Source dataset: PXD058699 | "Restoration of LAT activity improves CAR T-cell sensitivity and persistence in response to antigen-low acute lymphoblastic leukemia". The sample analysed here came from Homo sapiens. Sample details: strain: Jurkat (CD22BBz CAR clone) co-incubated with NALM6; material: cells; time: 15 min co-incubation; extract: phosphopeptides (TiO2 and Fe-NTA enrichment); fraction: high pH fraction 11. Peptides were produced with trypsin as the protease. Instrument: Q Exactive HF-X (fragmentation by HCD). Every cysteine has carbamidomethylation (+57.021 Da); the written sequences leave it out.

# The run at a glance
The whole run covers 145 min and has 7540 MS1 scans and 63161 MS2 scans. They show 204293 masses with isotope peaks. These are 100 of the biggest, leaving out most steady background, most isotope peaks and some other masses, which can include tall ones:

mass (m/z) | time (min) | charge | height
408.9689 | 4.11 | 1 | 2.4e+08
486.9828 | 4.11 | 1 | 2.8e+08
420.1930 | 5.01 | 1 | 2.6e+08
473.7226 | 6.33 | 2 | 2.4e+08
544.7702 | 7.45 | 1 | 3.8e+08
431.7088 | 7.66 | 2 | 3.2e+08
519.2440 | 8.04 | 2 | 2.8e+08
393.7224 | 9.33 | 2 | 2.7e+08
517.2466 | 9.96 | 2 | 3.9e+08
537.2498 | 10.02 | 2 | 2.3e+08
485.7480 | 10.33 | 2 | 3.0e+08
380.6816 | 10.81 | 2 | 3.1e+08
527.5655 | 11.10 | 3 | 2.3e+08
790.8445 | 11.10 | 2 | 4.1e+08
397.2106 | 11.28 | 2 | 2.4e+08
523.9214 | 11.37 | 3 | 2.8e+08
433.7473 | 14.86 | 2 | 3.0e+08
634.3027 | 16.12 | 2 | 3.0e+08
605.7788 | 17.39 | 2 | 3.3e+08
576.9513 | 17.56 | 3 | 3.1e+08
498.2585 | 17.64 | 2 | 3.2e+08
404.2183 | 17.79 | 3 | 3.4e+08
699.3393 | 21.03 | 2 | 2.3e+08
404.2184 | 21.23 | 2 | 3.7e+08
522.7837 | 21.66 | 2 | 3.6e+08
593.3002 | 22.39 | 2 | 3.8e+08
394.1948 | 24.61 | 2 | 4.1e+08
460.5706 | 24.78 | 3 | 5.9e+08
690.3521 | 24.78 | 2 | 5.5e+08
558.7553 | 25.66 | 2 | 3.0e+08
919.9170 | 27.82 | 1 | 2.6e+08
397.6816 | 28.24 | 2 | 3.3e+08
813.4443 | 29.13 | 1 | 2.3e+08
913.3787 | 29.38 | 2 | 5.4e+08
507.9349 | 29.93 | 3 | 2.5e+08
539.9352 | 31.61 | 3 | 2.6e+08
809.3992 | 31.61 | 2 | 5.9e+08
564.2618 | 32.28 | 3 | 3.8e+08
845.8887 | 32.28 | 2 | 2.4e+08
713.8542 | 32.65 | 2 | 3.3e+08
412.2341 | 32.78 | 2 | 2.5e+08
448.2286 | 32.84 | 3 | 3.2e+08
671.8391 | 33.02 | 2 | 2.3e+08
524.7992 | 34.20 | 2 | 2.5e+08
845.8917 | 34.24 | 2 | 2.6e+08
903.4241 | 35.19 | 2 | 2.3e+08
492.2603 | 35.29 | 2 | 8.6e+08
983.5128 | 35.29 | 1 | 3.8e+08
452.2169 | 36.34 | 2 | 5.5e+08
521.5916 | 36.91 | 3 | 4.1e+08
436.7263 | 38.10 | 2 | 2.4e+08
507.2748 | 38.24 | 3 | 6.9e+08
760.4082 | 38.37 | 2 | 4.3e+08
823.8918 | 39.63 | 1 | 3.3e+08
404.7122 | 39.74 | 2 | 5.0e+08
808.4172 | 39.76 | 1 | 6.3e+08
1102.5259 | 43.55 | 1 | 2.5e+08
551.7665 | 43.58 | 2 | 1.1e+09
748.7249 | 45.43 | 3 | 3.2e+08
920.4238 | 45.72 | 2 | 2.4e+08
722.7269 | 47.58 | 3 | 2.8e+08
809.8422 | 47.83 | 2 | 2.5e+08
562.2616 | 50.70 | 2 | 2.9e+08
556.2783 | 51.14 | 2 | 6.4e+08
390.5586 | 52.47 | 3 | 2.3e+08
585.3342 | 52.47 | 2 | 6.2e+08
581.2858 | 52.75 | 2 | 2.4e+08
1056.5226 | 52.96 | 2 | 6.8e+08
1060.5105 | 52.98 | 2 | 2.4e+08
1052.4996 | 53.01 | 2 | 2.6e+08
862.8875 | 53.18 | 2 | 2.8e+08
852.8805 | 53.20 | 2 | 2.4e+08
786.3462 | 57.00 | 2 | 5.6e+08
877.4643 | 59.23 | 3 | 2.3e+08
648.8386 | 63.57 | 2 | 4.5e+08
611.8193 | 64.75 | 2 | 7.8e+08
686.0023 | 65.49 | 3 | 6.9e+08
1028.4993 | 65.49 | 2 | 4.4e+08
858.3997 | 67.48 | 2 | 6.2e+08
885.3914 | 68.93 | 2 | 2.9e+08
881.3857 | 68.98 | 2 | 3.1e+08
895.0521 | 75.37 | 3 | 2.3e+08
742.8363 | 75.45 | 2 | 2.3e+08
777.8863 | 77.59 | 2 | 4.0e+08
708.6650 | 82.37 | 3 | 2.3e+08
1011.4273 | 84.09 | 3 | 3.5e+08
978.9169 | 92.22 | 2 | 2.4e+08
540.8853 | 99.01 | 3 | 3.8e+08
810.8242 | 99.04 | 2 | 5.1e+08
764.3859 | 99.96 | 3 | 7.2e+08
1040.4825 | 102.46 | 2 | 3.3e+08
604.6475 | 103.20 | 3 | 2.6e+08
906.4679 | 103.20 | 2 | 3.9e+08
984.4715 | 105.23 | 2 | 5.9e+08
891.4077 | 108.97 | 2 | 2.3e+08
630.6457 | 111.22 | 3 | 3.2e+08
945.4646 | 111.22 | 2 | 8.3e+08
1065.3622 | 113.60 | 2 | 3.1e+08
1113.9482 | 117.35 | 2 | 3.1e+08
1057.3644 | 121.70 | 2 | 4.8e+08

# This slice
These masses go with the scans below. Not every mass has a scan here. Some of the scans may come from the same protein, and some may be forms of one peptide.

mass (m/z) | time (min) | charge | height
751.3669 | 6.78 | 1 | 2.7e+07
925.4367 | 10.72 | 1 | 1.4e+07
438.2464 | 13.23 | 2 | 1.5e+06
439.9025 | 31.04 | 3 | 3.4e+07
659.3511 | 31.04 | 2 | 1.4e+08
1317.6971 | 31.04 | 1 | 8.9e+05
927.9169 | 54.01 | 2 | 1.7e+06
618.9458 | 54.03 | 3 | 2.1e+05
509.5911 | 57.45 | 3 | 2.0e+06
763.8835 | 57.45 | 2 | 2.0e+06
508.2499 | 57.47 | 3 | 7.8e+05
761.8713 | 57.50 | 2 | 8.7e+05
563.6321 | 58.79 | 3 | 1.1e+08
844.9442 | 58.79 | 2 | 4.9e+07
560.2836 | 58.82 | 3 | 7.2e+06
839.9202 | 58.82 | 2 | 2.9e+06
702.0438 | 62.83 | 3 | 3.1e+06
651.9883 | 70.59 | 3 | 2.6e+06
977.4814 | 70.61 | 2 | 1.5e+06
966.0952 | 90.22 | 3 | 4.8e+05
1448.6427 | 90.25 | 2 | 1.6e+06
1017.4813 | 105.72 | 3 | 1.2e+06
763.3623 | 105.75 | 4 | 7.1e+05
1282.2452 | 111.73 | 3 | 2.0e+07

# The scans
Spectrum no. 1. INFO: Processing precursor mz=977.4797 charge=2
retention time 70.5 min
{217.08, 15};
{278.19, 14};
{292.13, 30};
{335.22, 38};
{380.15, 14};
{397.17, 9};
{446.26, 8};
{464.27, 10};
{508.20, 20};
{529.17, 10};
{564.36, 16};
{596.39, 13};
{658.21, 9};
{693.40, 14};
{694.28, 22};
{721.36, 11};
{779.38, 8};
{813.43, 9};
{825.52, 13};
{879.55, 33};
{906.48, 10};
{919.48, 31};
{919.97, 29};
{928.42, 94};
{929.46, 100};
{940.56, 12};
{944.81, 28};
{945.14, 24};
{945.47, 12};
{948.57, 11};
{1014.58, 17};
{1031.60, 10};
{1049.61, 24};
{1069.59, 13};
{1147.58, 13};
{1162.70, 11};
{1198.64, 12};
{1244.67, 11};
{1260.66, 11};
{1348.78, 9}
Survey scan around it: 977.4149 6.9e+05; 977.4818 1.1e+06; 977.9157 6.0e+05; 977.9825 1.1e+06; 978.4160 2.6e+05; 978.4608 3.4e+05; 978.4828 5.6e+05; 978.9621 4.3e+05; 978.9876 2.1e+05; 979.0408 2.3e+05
Putative IDs:
- SEYQWITS(+79.97)PSVK(+4.03)EPSK(+4.03) [0.95]
Source protein: Centrosomal protein of 78 kDa (CEP78, Q5JTW2)
Peaks accounted for:
217.08 b2
335.22 y3
380.15 b3
446.26 y4-H2O
464.27 y4
508.20 b4
596.39 y5
694.28 b5
879.55 y8
948.57 y9-H3PO4
1049.61 y10-H3PO4
1147.58 y10
1162.70 y11-H3PO4
1260.66 y11
1348.78 y12-H3PO4

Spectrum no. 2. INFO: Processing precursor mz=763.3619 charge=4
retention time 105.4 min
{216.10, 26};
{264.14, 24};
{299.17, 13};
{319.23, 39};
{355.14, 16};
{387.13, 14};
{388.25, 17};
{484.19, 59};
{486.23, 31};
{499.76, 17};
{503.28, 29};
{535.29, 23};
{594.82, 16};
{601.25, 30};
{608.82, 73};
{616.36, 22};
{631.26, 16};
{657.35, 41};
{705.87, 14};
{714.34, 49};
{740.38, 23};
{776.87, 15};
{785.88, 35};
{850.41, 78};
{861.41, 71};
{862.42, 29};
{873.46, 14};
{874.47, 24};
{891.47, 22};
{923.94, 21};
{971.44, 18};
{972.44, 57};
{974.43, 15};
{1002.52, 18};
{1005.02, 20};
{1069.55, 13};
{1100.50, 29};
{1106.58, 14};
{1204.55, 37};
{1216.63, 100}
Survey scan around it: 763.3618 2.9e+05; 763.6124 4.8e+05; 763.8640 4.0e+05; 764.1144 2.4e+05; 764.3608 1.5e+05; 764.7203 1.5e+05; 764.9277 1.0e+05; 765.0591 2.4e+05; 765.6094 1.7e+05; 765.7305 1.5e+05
Putative IDs:
- DK(+4.03)ENTGVLHAFPPCEFSQQFLDS(+79.97)PAK(+4.03) [0.99]
Source protein: RNA-binding protein 15 (RBM15, Q96T37)
Peaks accounted for:
216.10 int. NT
319.23 y3
355.14 int. PPC
387.13 int. PCE
388.25 y4-H3PO4
484.19 int. PPCE
486.23 y4
499.76 b9++
503.28 y5-H3PO4
535.29 b10++
601.25 y5
608.82 b11++
616.36 y6-H3PO4
631.26 int. PPCEF
657.35 b12++
705.87 b13++
714.34 y6
776.87 b14-H2O++
785.88 b14++
850.41 b15++
861.41 y7
923.94 b16++
971.44 y8-H2O
972.44 y8-NH3
1069.55 b10
1100.50 y9-NH3
1106.58 y10-H3PO4
1204.55 y10
1216.63 b11

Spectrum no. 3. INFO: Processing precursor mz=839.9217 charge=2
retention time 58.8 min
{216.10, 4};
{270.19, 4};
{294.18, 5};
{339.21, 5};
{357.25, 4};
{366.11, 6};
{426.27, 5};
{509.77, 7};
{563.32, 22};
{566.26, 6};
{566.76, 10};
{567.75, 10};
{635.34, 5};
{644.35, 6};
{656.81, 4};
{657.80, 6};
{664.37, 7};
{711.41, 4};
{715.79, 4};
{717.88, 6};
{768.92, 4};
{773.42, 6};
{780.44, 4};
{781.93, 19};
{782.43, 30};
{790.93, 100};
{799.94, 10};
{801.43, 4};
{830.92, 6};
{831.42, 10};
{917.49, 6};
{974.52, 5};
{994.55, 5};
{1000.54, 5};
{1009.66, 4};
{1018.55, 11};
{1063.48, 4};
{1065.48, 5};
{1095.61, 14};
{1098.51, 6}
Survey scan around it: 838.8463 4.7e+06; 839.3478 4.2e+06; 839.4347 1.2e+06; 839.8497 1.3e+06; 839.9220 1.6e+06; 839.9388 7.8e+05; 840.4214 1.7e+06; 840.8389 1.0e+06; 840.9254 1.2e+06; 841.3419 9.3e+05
Putative IDs:
- RLS(+79.97)EQLAHTPTAFK [0.99]
Source protein: Phosphatidylinositol 4-kinase beta (PI4KB, Q9UBF8)
Peaks accounted for:
270.19 b2
294.18 y2
339.21 b3-H3PO4
563.32 y5
644.35 b12-H3PO4++
664.37 y6
717.88 b13-H3PO4++
780.44 b7-H3PO4
790.93 p-H3PO4++
801.43 y7
830.92 p-H2O++
831.42 p-NH3++
917.49 b8-H3PO4
1018.55 b9-H3PO4
1098.51 b9-H2O

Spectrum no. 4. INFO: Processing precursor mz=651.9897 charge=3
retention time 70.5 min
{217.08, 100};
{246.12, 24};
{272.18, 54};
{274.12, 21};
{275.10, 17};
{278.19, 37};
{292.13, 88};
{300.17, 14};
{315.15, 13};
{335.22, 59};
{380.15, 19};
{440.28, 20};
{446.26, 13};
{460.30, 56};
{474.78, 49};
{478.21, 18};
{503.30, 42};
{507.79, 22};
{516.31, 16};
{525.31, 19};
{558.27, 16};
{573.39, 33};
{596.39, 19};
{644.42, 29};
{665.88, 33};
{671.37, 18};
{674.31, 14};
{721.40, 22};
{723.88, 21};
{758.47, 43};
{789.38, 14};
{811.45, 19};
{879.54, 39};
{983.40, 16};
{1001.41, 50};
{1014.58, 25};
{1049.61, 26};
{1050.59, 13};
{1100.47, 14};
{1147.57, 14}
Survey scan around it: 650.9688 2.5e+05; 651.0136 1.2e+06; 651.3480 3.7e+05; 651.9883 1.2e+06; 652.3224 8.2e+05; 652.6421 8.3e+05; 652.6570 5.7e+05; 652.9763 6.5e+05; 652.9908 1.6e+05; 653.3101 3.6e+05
Same neutral mass as scan 1, in a different charge state and at about the same time. Recurring here: that scan's b2, b3, y3, y5, y8 and y10.
Putative IDs:
- SEYQWITS(+79.97)PSVK(+4.03)EPSK(+4.03) [0.98]
Source protein: Centrosomal protein of 78 kDa (CEP78, Q5JTW2)
Peaks accounted for:
217.08 b2
335.22 y3
380.15 b3
440.28 y8++
446.26 y4-H2O
474.78 y9-H3PO4++
478.21 int. YQW
525.31 y10-H3PO4++
596.39 y5
723.88 y12++
879.54 y8
1049.61 y10-H3PO4
1147.57 y10

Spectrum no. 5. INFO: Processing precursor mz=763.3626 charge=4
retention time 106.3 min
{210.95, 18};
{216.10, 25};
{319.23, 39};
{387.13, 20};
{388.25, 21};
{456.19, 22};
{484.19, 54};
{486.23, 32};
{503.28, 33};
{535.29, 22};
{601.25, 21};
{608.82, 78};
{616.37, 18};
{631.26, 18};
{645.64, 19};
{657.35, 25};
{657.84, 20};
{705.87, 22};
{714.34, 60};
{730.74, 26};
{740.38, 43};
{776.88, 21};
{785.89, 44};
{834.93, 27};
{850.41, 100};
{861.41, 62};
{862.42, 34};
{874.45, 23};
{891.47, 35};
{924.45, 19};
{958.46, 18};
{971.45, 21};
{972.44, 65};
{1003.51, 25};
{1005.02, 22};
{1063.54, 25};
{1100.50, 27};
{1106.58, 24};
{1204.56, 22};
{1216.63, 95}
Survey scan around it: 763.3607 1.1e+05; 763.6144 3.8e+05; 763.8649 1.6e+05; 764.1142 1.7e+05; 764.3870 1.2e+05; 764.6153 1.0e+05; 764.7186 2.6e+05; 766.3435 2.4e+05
Same precursor as scan 2. Shared peaks include scan 2's b14++, b15++, y3, y4, y5, y6, y7 and y10.
Putative IDs:
- DK(+4.03)ENTGVLHAFPPCEFSQQFLDS(+79.97)PAK(+4.03) [0.99]
Source protein: RNA-binding protein 15 (RBM15, Q96T37)
Peaks accounted for:
216.10 int. NT
319.23 y3
387.13 int. PCE
388.25 y4-H3PO4
484.19 int. PPCE
486.23 y4
503.28 y5-H3PO4
535.29 b10++
601.25 y5
608.82 b11++
616.37 y6-H3PO4
631.26 int. PPCEF
657.35 b12++
705.87 b13++
714.34 y6
776.88 b14-H2O++
785.89 b14++
850.41 b15++
861.41 y7
891.47 y8-H3PO4
958.46 b17-H2O++
971.45 y8-H2O
972.44 y8-NH3
1100.50 y9-NH3
1106.58 y10-H3PO4
1204.56 y10
1216.63 b11

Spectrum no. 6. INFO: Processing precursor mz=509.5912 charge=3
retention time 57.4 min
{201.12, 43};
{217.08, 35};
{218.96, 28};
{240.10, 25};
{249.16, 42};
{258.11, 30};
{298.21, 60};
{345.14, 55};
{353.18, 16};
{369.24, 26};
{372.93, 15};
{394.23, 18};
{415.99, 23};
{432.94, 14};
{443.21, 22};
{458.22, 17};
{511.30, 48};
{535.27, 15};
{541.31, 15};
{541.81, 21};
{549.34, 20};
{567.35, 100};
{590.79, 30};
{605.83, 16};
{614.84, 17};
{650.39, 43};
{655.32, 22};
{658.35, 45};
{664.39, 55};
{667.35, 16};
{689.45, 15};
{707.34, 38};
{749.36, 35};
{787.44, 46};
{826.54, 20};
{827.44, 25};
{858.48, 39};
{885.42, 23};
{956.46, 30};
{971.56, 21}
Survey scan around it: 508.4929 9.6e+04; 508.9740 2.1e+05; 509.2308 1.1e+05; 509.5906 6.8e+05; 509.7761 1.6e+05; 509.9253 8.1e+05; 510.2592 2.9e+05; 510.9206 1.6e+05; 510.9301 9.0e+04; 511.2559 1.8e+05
Putative IDs:
- LSEQLAHT(+79.97)PTAFK(+4.03) [0.99]
Source protein: Phosphatidylinositol 4-kinase beta (PI4KB, Q9UBF8)
Peaks accounted for:
201.12 b2
217.08 int. SE
240.10 int. EQ-H2O
258.11 int. EQ
298.21 y2
345.14 int. SEQ
369.24 y3
394.23 y7-H3PO4++
443.21 y7++
458.22 b4
535.27 y9++
549.34 y5-H2O
567.35 y5
590.79 y10-NH3++
614.84 y11-H3PO4++
650.39 y6-H3PO4
655.32 y11-NH3++
658.35 y12-H3PO4++
707.34 y12++
787.44 y7-H3PO4
858.48 y8-H3PO4
885.42 y7
956.46 y8
971.56 y9-H3PO4

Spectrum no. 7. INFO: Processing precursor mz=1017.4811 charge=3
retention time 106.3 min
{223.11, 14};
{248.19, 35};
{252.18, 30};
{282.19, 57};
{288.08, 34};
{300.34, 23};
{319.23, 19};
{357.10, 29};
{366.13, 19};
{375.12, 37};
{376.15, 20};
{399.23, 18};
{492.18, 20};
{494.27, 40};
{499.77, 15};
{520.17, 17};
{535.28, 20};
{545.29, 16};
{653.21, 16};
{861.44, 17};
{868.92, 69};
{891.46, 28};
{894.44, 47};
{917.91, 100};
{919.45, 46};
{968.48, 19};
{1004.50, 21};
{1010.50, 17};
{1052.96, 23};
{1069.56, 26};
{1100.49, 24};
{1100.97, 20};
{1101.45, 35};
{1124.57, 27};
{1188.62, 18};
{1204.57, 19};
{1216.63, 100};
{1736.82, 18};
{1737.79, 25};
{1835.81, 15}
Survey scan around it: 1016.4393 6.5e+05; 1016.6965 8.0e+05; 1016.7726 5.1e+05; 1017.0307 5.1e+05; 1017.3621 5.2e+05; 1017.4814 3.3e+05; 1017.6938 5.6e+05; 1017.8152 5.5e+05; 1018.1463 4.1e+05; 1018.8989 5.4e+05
Same neutral mass as scan 5, in a different charge state and at about the same time. The peaks in common include scan 5's b10++, b11, y3 and y10.
Putative IDs:
- DK(+4.03)ENTGVLHAFPPCEFSQQFLDS(+79.97)PAK(+4.03) [0.55]
Source protein: RNA-binding protein 15 (RBM15, Q96T37), if the peptide is right
Peaks accounted for:
319.23 y3
499.77 b9++
535.28 b10++
868.92 y15-H3PO4++
917.91 y15++
1069.56 b10
1100.49 y9-NH3
1204.57 y10
1216.63 b11
1736.82 y15-H3PO4

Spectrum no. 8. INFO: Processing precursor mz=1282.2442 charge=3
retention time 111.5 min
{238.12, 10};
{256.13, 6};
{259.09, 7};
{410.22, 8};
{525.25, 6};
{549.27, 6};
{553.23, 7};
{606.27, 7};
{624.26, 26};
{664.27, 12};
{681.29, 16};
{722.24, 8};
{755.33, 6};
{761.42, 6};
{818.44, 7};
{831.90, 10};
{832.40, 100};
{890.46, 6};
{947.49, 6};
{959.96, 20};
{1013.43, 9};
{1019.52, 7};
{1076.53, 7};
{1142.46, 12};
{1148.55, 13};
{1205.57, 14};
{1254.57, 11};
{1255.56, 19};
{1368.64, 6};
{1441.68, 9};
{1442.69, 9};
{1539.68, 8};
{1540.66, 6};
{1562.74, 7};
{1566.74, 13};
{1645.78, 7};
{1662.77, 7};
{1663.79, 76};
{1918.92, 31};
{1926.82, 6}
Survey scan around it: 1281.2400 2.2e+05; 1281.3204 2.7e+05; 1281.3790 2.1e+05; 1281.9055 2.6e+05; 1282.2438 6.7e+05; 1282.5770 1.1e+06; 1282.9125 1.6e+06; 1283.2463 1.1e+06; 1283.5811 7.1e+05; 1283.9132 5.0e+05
Putative IDs:
- EGES(+79.97)PAAGPPPQELVEEEPSAPPTLLEEETEDGSDK(+4.03) [0.90]
Source protein: Proline-, glutamic acid- and leucine-rich protein 1 (PELP1, Q8IZL8)
Peaks accounted for:
238.12 int. PSA-H2O
256.13 int. PSA
259.09 int. EE
410.22 y4
525.25 y5
549.27 int. PPPQE
553.23 b6-H3PO4
624.26 b7-H3PO4
681.29 b8-H3PO4
722.24 b7
755.33 y7
832.40 y15++
959.96 y18++
1013.43 y9
1142.46 y10
1255.56 y11
1368.64 y12
1441.68 b15-H3PO4
1442.69 b15-H3PO4 iso1
1539.68 b15
1566.74 y14
1645.78 y15-H2O
1663.79 y15
1918.92 y18
1926.82 b18

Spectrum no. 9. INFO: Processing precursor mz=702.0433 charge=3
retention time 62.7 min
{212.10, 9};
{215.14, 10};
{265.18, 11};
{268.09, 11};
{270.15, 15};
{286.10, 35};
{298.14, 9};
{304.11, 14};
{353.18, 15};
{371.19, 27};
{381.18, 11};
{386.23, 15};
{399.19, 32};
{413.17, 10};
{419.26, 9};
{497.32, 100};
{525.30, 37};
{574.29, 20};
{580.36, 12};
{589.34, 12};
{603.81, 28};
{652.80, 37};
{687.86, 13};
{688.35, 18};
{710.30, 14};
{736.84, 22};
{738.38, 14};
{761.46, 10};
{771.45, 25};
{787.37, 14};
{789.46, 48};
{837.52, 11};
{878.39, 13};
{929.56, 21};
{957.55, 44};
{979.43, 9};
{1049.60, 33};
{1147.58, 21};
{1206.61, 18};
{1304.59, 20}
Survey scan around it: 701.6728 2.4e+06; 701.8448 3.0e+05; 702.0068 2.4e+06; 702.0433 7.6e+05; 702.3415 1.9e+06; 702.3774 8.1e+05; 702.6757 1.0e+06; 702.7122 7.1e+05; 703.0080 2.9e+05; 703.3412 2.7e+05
Putative IDs:
- R(+6.02)ELPSLSPAPDTGLS(+79.97)PSK(+4.03)R(+6.02) [0.35]
- R(+6.02)ELPSLSPAPDTGLSPS(+79.97)K(+4.03)R(+6.02) [0.20]
The site of the modification is ambiguous.
Source protein: Phosphatidylinositol 4-kinase beta (PI4KB, Q9UBF8), if the peptide is right
Fragments explained for the leading candidate:
353.18 int. SPAP
381.18 int. PAPD
386.23 b7-H2O++
419.26 y8-H3PO4++
525.30 y10-H3PO4++
574.29 y10++
589.34 b5
761.46 a7
771.45 b7-H2O
789.46 b7
837.52 y8-H3PO4
929.56 a9
957.55 b9
1049.60 y10-H3PO4
1147.58 y10

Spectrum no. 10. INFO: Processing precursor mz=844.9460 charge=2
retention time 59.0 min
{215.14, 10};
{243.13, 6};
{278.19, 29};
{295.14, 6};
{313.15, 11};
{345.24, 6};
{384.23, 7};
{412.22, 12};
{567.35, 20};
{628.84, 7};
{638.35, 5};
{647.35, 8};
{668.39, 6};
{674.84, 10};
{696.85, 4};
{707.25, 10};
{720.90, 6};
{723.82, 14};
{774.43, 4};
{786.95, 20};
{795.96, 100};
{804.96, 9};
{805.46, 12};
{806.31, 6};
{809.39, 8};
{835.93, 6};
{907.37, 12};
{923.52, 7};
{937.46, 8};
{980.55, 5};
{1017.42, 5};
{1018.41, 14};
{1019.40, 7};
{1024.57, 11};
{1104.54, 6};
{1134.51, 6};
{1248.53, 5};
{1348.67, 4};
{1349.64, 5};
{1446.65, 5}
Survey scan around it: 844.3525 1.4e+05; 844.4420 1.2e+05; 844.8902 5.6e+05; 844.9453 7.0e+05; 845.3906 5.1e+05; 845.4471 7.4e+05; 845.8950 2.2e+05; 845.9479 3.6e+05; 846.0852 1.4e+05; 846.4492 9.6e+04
Putative IDs:
- R(+6.02)LS(+79.97)EQLAHTPTAFK(+4.03) [0.90]
Source protein: Phosphatidylinositol 4-kinase beta (PI4KB, Q9UBF8)
Peaks accounted for:
345.24 b3-H3PO4
567.35 y5
647.35 b12-H3PO4++
668.39 y6
720.90 b13-H3PO4++
795.96 p-H3PO4++
805.46 y7
835.93 p-H2O++
923.52 b8-H3PO4
1024.57 b9-H3PO4
1104.54 b9-H2O

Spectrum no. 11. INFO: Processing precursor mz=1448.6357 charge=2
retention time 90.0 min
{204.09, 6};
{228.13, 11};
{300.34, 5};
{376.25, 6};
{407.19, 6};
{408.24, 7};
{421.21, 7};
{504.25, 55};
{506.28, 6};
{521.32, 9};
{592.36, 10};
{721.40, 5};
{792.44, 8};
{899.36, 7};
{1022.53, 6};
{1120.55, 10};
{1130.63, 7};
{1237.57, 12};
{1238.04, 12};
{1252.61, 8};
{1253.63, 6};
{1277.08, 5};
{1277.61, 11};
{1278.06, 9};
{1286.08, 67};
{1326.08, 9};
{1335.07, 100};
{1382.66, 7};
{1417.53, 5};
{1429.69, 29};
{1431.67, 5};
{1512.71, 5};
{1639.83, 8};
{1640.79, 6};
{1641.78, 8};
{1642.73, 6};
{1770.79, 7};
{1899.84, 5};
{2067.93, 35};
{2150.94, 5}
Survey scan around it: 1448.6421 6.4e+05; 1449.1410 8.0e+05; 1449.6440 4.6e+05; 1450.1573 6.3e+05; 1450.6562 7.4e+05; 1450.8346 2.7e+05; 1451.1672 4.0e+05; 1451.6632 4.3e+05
Putative IDs:
- VQPPPET(+79.97)PAEEEMETETEAEALQEK(+4.03) [0.99]
Source protein: Proline-, glutamic acid- and leucine-rich protein 1 (PELP1, Q8IZL8)
Peaks accounted for:
228.13 b2
408.24 y3
421.21 int. PPPE
521.32 y4
592.36 y5
721.40 y6
792.44 y7
1022.53 y9
1237.57 y22-H3PO4++
1252.61 y11
1286.08 y23-H3PO4++
1326.08 y23-H2O++
1335.07 y23++
1512.71 y13
1770.79 y15
1899.84 y16
2067.93 y18
2150.94 y19-H3PO4

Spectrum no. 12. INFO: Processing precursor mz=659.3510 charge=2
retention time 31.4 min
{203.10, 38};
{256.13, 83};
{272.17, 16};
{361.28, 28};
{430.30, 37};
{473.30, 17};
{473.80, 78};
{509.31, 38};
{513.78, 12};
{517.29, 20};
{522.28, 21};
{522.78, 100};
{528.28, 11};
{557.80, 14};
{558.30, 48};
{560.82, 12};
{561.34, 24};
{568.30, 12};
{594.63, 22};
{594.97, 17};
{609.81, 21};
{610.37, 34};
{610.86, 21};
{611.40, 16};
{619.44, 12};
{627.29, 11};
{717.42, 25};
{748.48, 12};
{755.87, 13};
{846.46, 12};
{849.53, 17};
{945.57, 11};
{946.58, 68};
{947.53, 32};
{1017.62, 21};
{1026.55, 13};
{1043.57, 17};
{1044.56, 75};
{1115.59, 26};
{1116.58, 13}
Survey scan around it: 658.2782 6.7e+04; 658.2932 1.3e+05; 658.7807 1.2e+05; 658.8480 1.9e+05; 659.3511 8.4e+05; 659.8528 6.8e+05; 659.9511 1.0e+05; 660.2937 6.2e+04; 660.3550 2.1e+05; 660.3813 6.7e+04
Putative IDs:
- TTAPTEGK(+4.03)S(+79.97)PLK(+4.03) [0.99]
Source protein: RNA-binding protein 15 (RBM15, Q96T37)
Peaks accounted for:
203.10 b2
256.13 b3-H2O
361.28 y3
430.30 y4-H3PO4
473.80 y9-H3PO4++
509.31 y10-H3PO4++
513.78 y9-H2O++
517.29 int. PTEGK(+4.03)
522.78 y9++
528.28 y4
558.30 y10++
610.37 p-H3PO4++
619.44 y6-H3PO4
717.42 y6
748.48 y7-H3PO4
846.46 y7
849.53 y8-H3PO4
946.58 y9-H3PO4
1017.62 y10-H3PO4
1026.55 y9-H2O
1044.56 y9
1115.59 y10

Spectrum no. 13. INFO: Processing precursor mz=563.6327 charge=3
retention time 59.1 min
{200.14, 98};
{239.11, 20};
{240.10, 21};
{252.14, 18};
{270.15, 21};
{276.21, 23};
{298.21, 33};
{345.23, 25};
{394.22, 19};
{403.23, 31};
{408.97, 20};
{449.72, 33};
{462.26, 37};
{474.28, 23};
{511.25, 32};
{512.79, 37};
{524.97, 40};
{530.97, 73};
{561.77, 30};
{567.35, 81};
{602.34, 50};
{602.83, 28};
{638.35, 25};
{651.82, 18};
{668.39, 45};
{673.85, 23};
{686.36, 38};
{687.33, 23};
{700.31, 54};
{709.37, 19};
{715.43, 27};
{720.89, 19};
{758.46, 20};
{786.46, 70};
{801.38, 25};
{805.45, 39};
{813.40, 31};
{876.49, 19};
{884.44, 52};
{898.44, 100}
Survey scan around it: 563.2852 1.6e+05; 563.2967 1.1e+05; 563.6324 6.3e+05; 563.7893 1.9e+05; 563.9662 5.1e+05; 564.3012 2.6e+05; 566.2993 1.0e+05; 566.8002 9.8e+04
Same neutral mass as scan 10, in a different charge state and at about the same time. The peaks in common include scan 10's y5, y6 and y7.
Putative IDs:
- R(+6.02)LS(+79.97)EQLAHTPTAFK(+4.03) [0.99]
Source protein: Phosphatidylinositol 4-kinase beta (PI4KB, Q9UBF8)
Peaks accounted for:
239.11 int. HT
252.14 int. PTA-H2O
270.15 int. PTA
276.21 b2
298.21 y2
345.23 b3-H3PO4
394.22 y7-H2O++
403.23 y7++
462.26 b8-H3PO4++
474.28 b4-H3PO4
511.25 b8++
512.79 b9-H3PO4++
530.97 p-H3PO4+++
561.77 b9++
567.35 y5
602.34 b5-H3PO4
651.82 b11-H2O++
668.39 y6
700.31 b5
720.89 b13-H3PO4++
786.46 b7-H3PO4
805.45 y7
813.40 b6
876.49 y8
884.44 b7

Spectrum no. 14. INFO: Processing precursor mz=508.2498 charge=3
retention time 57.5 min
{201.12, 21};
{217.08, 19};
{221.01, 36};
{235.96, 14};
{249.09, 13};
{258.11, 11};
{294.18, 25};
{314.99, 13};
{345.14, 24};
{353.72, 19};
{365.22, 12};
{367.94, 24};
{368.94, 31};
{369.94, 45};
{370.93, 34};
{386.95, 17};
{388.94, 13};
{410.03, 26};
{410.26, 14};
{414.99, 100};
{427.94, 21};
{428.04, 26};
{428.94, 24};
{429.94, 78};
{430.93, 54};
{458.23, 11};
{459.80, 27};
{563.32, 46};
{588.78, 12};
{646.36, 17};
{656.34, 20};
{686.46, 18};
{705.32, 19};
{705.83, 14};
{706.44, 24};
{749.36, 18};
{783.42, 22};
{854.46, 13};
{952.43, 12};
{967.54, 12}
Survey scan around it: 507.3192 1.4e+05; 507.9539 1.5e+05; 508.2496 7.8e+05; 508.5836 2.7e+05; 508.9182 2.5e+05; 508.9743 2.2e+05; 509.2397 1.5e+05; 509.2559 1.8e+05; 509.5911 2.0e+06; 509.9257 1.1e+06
Compared with scan 6, the neutral mass is about 4.02 Da lighter. Shared peaks include scan 6's b2 and b4. Shifted by that mass: that scan's y2 to 294.18, y3 to 365.22, y5 to 563.32, y8 to 952.43.
Putative IDs:
- LSEQLAHT(+79.97)PTAFK [0.99]
Source protein: Phosphatidylinositol 4-kinase beta (PI4KB, Q9UBF8)
Peaks accounted for:
201.12 b2
294.18 y2
345.14 int. SEQ
365.22 y3
458.23 b4
563.32 y5
588.78 y10-NH3++
646.36 y6-H3PO4
656.34 y12-H3PO4++
783.42 y7-H3PO4
952.43 y8
967.54 y9-H3PO4

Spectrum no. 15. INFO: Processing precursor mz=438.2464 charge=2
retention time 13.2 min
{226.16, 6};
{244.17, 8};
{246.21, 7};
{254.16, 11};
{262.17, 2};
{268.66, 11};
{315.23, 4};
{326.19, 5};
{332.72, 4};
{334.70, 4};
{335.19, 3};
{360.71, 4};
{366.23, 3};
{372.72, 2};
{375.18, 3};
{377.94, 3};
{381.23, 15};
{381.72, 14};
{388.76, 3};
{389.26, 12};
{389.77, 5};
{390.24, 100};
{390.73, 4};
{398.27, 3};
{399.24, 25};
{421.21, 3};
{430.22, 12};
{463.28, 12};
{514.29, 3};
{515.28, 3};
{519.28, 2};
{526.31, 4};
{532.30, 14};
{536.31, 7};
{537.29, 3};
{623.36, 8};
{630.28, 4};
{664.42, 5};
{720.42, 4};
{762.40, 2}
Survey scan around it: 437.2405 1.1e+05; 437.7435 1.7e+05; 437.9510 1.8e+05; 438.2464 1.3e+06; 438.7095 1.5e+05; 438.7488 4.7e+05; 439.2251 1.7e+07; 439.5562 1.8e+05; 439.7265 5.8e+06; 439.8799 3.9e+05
Putative IDs:
- LK(+4.03)S(+79.97)PSQK(+4.03) [0.99]
Source protein: RNA-binding protein 15 (RBM15, Q96T37)
Peaks accounted for:
246.21 b2
262.17 y2-NH3
315.23 b3-H3PO4
332.72 y6-H3PO4++
366.23 y3
389.26 p-H3PO4++
463.28 y4
532.30 y5-H3PO4
630.28 y5
664.42 y6-H3PO4
762.40 y6

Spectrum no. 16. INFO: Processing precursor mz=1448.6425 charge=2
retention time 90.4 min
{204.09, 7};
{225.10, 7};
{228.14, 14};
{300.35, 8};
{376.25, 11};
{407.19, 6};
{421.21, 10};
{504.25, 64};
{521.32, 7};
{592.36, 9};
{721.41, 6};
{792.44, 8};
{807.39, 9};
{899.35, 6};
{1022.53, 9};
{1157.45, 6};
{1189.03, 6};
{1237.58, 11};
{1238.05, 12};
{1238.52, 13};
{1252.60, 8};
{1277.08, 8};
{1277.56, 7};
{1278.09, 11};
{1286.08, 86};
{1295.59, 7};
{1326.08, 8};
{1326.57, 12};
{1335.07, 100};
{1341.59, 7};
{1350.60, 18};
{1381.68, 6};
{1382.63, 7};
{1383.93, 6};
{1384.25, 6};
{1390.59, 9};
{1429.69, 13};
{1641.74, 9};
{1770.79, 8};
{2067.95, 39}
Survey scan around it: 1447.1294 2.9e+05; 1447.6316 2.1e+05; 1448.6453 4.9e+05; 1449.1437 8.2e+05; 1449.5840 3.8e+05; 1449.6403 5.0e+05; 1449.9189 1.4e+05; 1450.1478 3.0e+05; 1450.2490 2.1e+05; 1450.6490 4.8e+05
Same precursor as scan 11 and at about the same time. Recurring here: that scan's y4, y5, y6, y7, y9, y15, y18 and y23++.
Putative IDs:
- VQPPPET(+79.97)PAEEEMETETEAEALQEK(+4.03) [0.99]
Source protein: Proline-, glutamic acid- and leucine-rich protein 1 (PELP1, Q8IZL8)
Peaks accounted for:
228.14 b2
421.21 int. PPPE
521.32 y4
592.36 y5
721.41 y6
792.44 y7
1022.53 y9
1189.03 y21-H3PO4++
1237.58 y22-H3PO4++
1277.56 y22-H2O++
1286.08 y23-H3PO4++
1326.08 y23-H2O++
1326.57 y23-NH3++
1335.07 y23++
1381.68 y12
1390.59 y24-NH3++
1641.74 y14
1770.79 y15
2067.95 y18

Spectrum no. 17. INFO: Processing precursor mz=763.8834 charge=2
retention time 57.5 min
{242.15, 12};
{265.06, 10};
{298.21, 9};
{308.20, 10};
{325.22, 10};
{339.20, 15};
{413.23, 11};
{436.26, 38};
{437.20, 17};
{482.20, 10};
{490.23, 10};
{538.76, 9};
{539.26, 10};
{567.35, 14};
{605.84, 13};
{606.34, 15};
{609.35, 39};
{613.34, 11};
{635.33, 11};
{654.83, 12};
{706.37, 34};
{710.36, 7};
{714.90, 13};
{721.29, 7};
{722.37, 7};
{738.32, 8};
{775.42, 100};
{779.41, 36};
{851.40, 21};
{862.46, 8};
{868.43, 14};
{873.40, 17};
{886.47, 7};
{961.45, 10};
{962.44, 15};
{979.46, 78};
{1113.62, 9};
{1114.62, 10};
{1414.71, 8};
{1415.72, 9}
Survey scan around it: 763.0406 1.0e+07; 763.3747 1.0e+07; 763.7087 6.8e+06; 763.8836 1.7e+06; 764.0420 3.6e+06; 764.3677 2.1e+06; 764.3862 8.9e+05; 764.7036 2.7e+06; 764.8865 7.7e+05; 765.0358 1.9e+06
Putative IDs:
- LSEQLAHT(+79.97)PTAFK(+4.03) [0.35]
Source protein: Phosphatidylinositol 4-kinase beta (PI4KB, Q9UBF8), if the peptide is right
Peaks accounted for:
298.21 y2
567.35 y5
654.83 y11-H2O++
714.90 p-H3PO4++
779.41 b7
862.46 b8-H3PO4

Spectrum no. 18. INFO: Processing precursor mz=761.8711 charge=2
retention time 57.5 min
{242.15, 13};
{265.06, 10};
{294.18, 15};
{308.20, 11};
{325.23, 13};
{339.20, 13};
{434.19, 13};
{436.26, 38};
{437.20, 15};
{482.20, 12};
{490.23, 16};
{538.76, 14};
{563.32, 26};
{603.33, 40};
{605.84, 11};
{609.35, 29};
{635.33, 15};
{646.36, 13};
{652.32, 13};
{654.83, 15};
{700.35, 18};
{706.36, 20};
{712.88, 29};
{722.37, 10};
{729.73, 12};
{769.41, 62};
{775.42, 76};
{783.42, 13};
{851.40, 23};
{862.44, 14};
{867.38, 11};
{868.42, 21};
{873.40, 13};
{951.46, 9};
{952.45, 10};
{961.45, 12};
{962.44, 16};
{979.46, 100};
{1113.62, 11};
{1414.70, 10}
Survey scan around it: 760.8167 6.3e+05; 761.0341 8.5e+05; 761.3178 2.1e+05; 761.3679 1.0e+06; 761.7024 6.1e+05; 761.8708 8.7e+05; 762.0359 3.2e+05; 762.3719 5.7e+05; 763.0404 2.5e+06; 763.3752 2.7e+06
Putative IDs:
- LSEQLAHT(+79.97)PTAFK [0.85]
Source protein: Phosphatidylinositol 4-kinase beta (PI4KB, Q9UBF8)
Peaks accounted for:
294.18 y2
563.32 y5
646.36 y6-H3PO4
712.88 p-H3PO4++
783.42 y7-H3PO4
862.44 b8-H3PO4

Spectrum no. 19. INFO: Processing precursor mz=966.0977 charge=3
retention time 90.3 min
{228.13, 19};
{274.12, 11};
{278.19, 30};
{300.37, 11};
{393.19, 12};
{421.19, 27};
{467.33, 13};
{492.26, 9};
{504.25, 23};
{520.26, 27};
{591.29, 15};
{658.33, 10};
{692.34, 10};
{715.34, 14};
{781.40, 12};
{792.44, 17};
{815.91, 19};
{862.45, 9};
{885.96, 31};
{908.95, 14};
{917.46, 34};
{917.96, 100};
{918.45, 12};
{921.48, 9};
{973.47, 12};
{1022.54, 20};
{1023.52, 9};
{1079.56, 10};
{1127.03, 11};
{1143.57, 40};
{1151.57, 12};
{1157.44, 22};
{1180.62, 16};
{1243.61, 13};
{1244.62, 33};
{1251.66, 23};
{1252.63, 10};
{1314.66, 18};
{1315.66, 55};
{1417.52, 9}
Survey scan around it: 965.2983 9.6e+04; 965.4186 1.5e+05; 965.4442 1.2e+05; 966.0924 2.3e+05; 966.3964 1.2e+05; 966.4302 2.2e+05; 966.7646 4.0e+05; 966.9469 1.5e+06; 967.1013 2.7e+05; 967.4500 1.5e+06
Same neutral mass as scan 16, in a different charge state and at about the same time. Shared peaks include that scan's b2, y7 and y9.
Putative IDs:
- VQPPPET(+79.97)PAEEEMETETEAEALQEK(+4.03) [0.90]
Source protein: Proline-, glutamic acid- and leucine-rich protein 1 (PELP1, Q8IZL8)
Peaks accounted for:
228.13 b2
792.44 y7
921.48 y8
1022.54 y9
1151.57 y10
1252.63 y11

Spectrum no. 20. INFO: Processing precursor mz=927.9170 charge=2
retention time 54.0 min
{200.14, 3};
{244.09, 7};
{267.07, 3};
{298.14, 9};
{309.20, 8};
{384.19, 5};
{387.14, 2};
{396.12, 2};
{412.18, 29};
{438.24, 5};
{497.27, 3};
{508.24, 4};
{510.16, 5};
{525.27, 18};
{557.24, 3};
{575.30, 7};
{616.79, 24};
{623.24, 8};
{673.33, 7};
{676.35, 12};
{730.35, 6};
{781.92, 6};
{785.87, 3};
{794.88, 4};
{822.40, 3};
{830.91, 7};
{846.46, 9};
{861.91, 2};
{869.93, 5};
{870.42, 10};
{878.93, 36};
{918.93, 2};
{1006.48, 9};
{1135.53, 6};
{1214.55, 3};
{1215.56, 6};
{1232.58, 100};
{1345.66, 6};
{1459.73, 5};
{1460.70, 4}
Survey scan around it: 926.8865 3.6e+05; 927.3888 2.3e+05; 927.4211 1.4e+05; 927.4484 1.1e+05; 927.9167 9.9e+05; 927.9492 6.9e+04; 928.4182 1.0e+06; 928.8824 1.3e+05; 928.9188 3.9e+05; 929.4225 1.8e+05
Putative IDs:
- S(+79.97)VENLPECGITHEQR(+6.02) [0.99]
Source protein: Phosphatidylinositol 4-kinase beta (PI4KB, Q9UBF8)
Peaks accounted for:
244.09 int. EN
267.07 b2
298.14 b3-H3PO4
309.20 y2
387.14 int. PEC
396.12 b3
412.18 b4-H3PO4
438.24 y3
510.16 b4
525.27 b5-H3PO4
575.30 y4
616.79 y10++
623.24 b5
673.33 y11++
676.35 y5
730.35 y12++
785.87 y13-H2O++
794.88 y13++
846.46 y7
878.93 p-H3PO4++
1006.48 y8
1135.53 y9
1215.56 y10-NH3
1232.58 y10
1345.66 y11

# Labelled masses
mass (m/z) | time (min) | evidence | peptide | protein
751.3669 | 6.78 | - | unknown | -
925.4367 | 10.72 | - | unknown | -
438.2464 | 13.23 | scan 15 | LK(+4.03)S(+79.97)PSQK(+4.03) | RBM15
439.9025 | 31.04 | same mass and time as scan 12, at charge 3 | TTAPTEGK(+4.03)S(+79.97)PLK(+4.03) | RBM15
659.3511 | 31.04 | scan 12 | TTAPTEGK(+4.03)S(+79.97)PLK(+4.03) | RBM15
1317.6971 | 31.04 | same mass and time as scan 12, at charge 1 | TTAPTEGK(+4.03)S(+79.97)PLK(+4.03) | RBM15
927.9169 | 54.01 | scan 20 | S(+79.97)VENLPECGITHEQR(+6.02) | PI4KB
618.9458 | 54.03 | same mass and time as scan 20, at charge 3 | S(+79.97)VENLPECGITHEQR(+6.02) | PI4KB
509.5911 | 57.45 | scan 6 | LSEQLAHT(+79.97)PTAFK(+4.03) | PI4KB
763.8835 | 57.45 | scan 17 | LSEQLAHT(+79.97)PTAFK(+4.03) (only a guess) | PI4KB, if the peptide is right
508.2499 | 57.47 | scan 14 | LSEQLAHT(+79.97)PTAFK | PI4KB
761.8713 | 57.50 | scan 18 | LSEQLAHT(+79.97)PTAFK | PI4KB
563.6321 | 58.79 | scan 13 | R(+6.02)LS(+79.97)EQLAHTPTAFK(+4.03) | PI4KB
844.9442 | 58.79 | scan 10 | R(+6.02)LS(+79.97)EQLAHTPTAFK(+4.03) | PI4KB
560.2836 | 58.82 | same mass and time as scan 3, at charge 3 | RLS(+79.97)EQLAHTPTAFK | PI4KB
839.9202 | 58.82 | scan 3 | RLS(+79.97)EQLAHTPTAFK | PI4KB
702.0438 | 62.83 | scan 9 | R(+6.02)ELPSLSPAPDTGLS(+79.97)PSK(+4.03)R(+6.02) (only a guess) | PI4KB, if the peptide is right
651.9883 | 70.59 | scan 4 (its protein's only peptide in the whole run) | SEYQWITS(+79.97)PSVK(+4.03)EPSK(+4.03) | CEP78 (rests on one peptide)
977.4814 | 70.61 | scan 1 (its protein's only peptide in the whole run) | SEYQWITS(+79.97)PSVK(+4.03)EPSK(+4.03) | CEP78 (rests on one peptide)
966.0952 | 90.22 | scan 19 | VQPPPET(+79.97)PAEEEMETETEAEALQEK(+4.03) | PELP1
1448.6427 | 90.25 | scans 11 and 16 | VQPPPET(+79.97)PAEEEMETETEAEALQEK(+4.03) | PELP1
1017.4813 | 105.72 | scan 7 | DK(+4.03)ENTGVLHAFPPCEFSQQFLDS(+79.97)PAK(+4.03) (uncertain) | RBM15, if the peptide is right
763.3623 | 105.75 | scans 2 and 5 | DK(+4.03)ENTGVLHAFPPCEFSQQFLDS(+79.97)PAK(+4.03) | RBM15
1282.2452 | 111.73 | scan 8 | EGES(+79.97)PAAGPPPQELVEEEPSAPPTLLEEETEDGSDK(+4.03) | PELP1

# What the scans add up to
- Scans 2, 5, 12 and 15: 3 peptides of RNA-binding protein 15 (RBM15, Q96T37). These scans cover residues 733-744, 763-769 and 913-938 of its 977 residues. Scan 7 may belong here too.
- Scans 3, 6, 10, 13, 14, 18 and 20: 3 peptides of Phosphatidylinositol 4-kinase beta (PI4KB, Q9UBF8). These scans cover residues 428-442 and 509-522 of its 816 residues. Scans 9 and 17 may belong here too.
- Scans 8, 11, 16 and 19: 2 peptides of Proline-, glutamic acid- and leucine-rich protein 1 (PELP1, Q8IZL8). These scans cover residues 1040-1100 of its 1130 residues.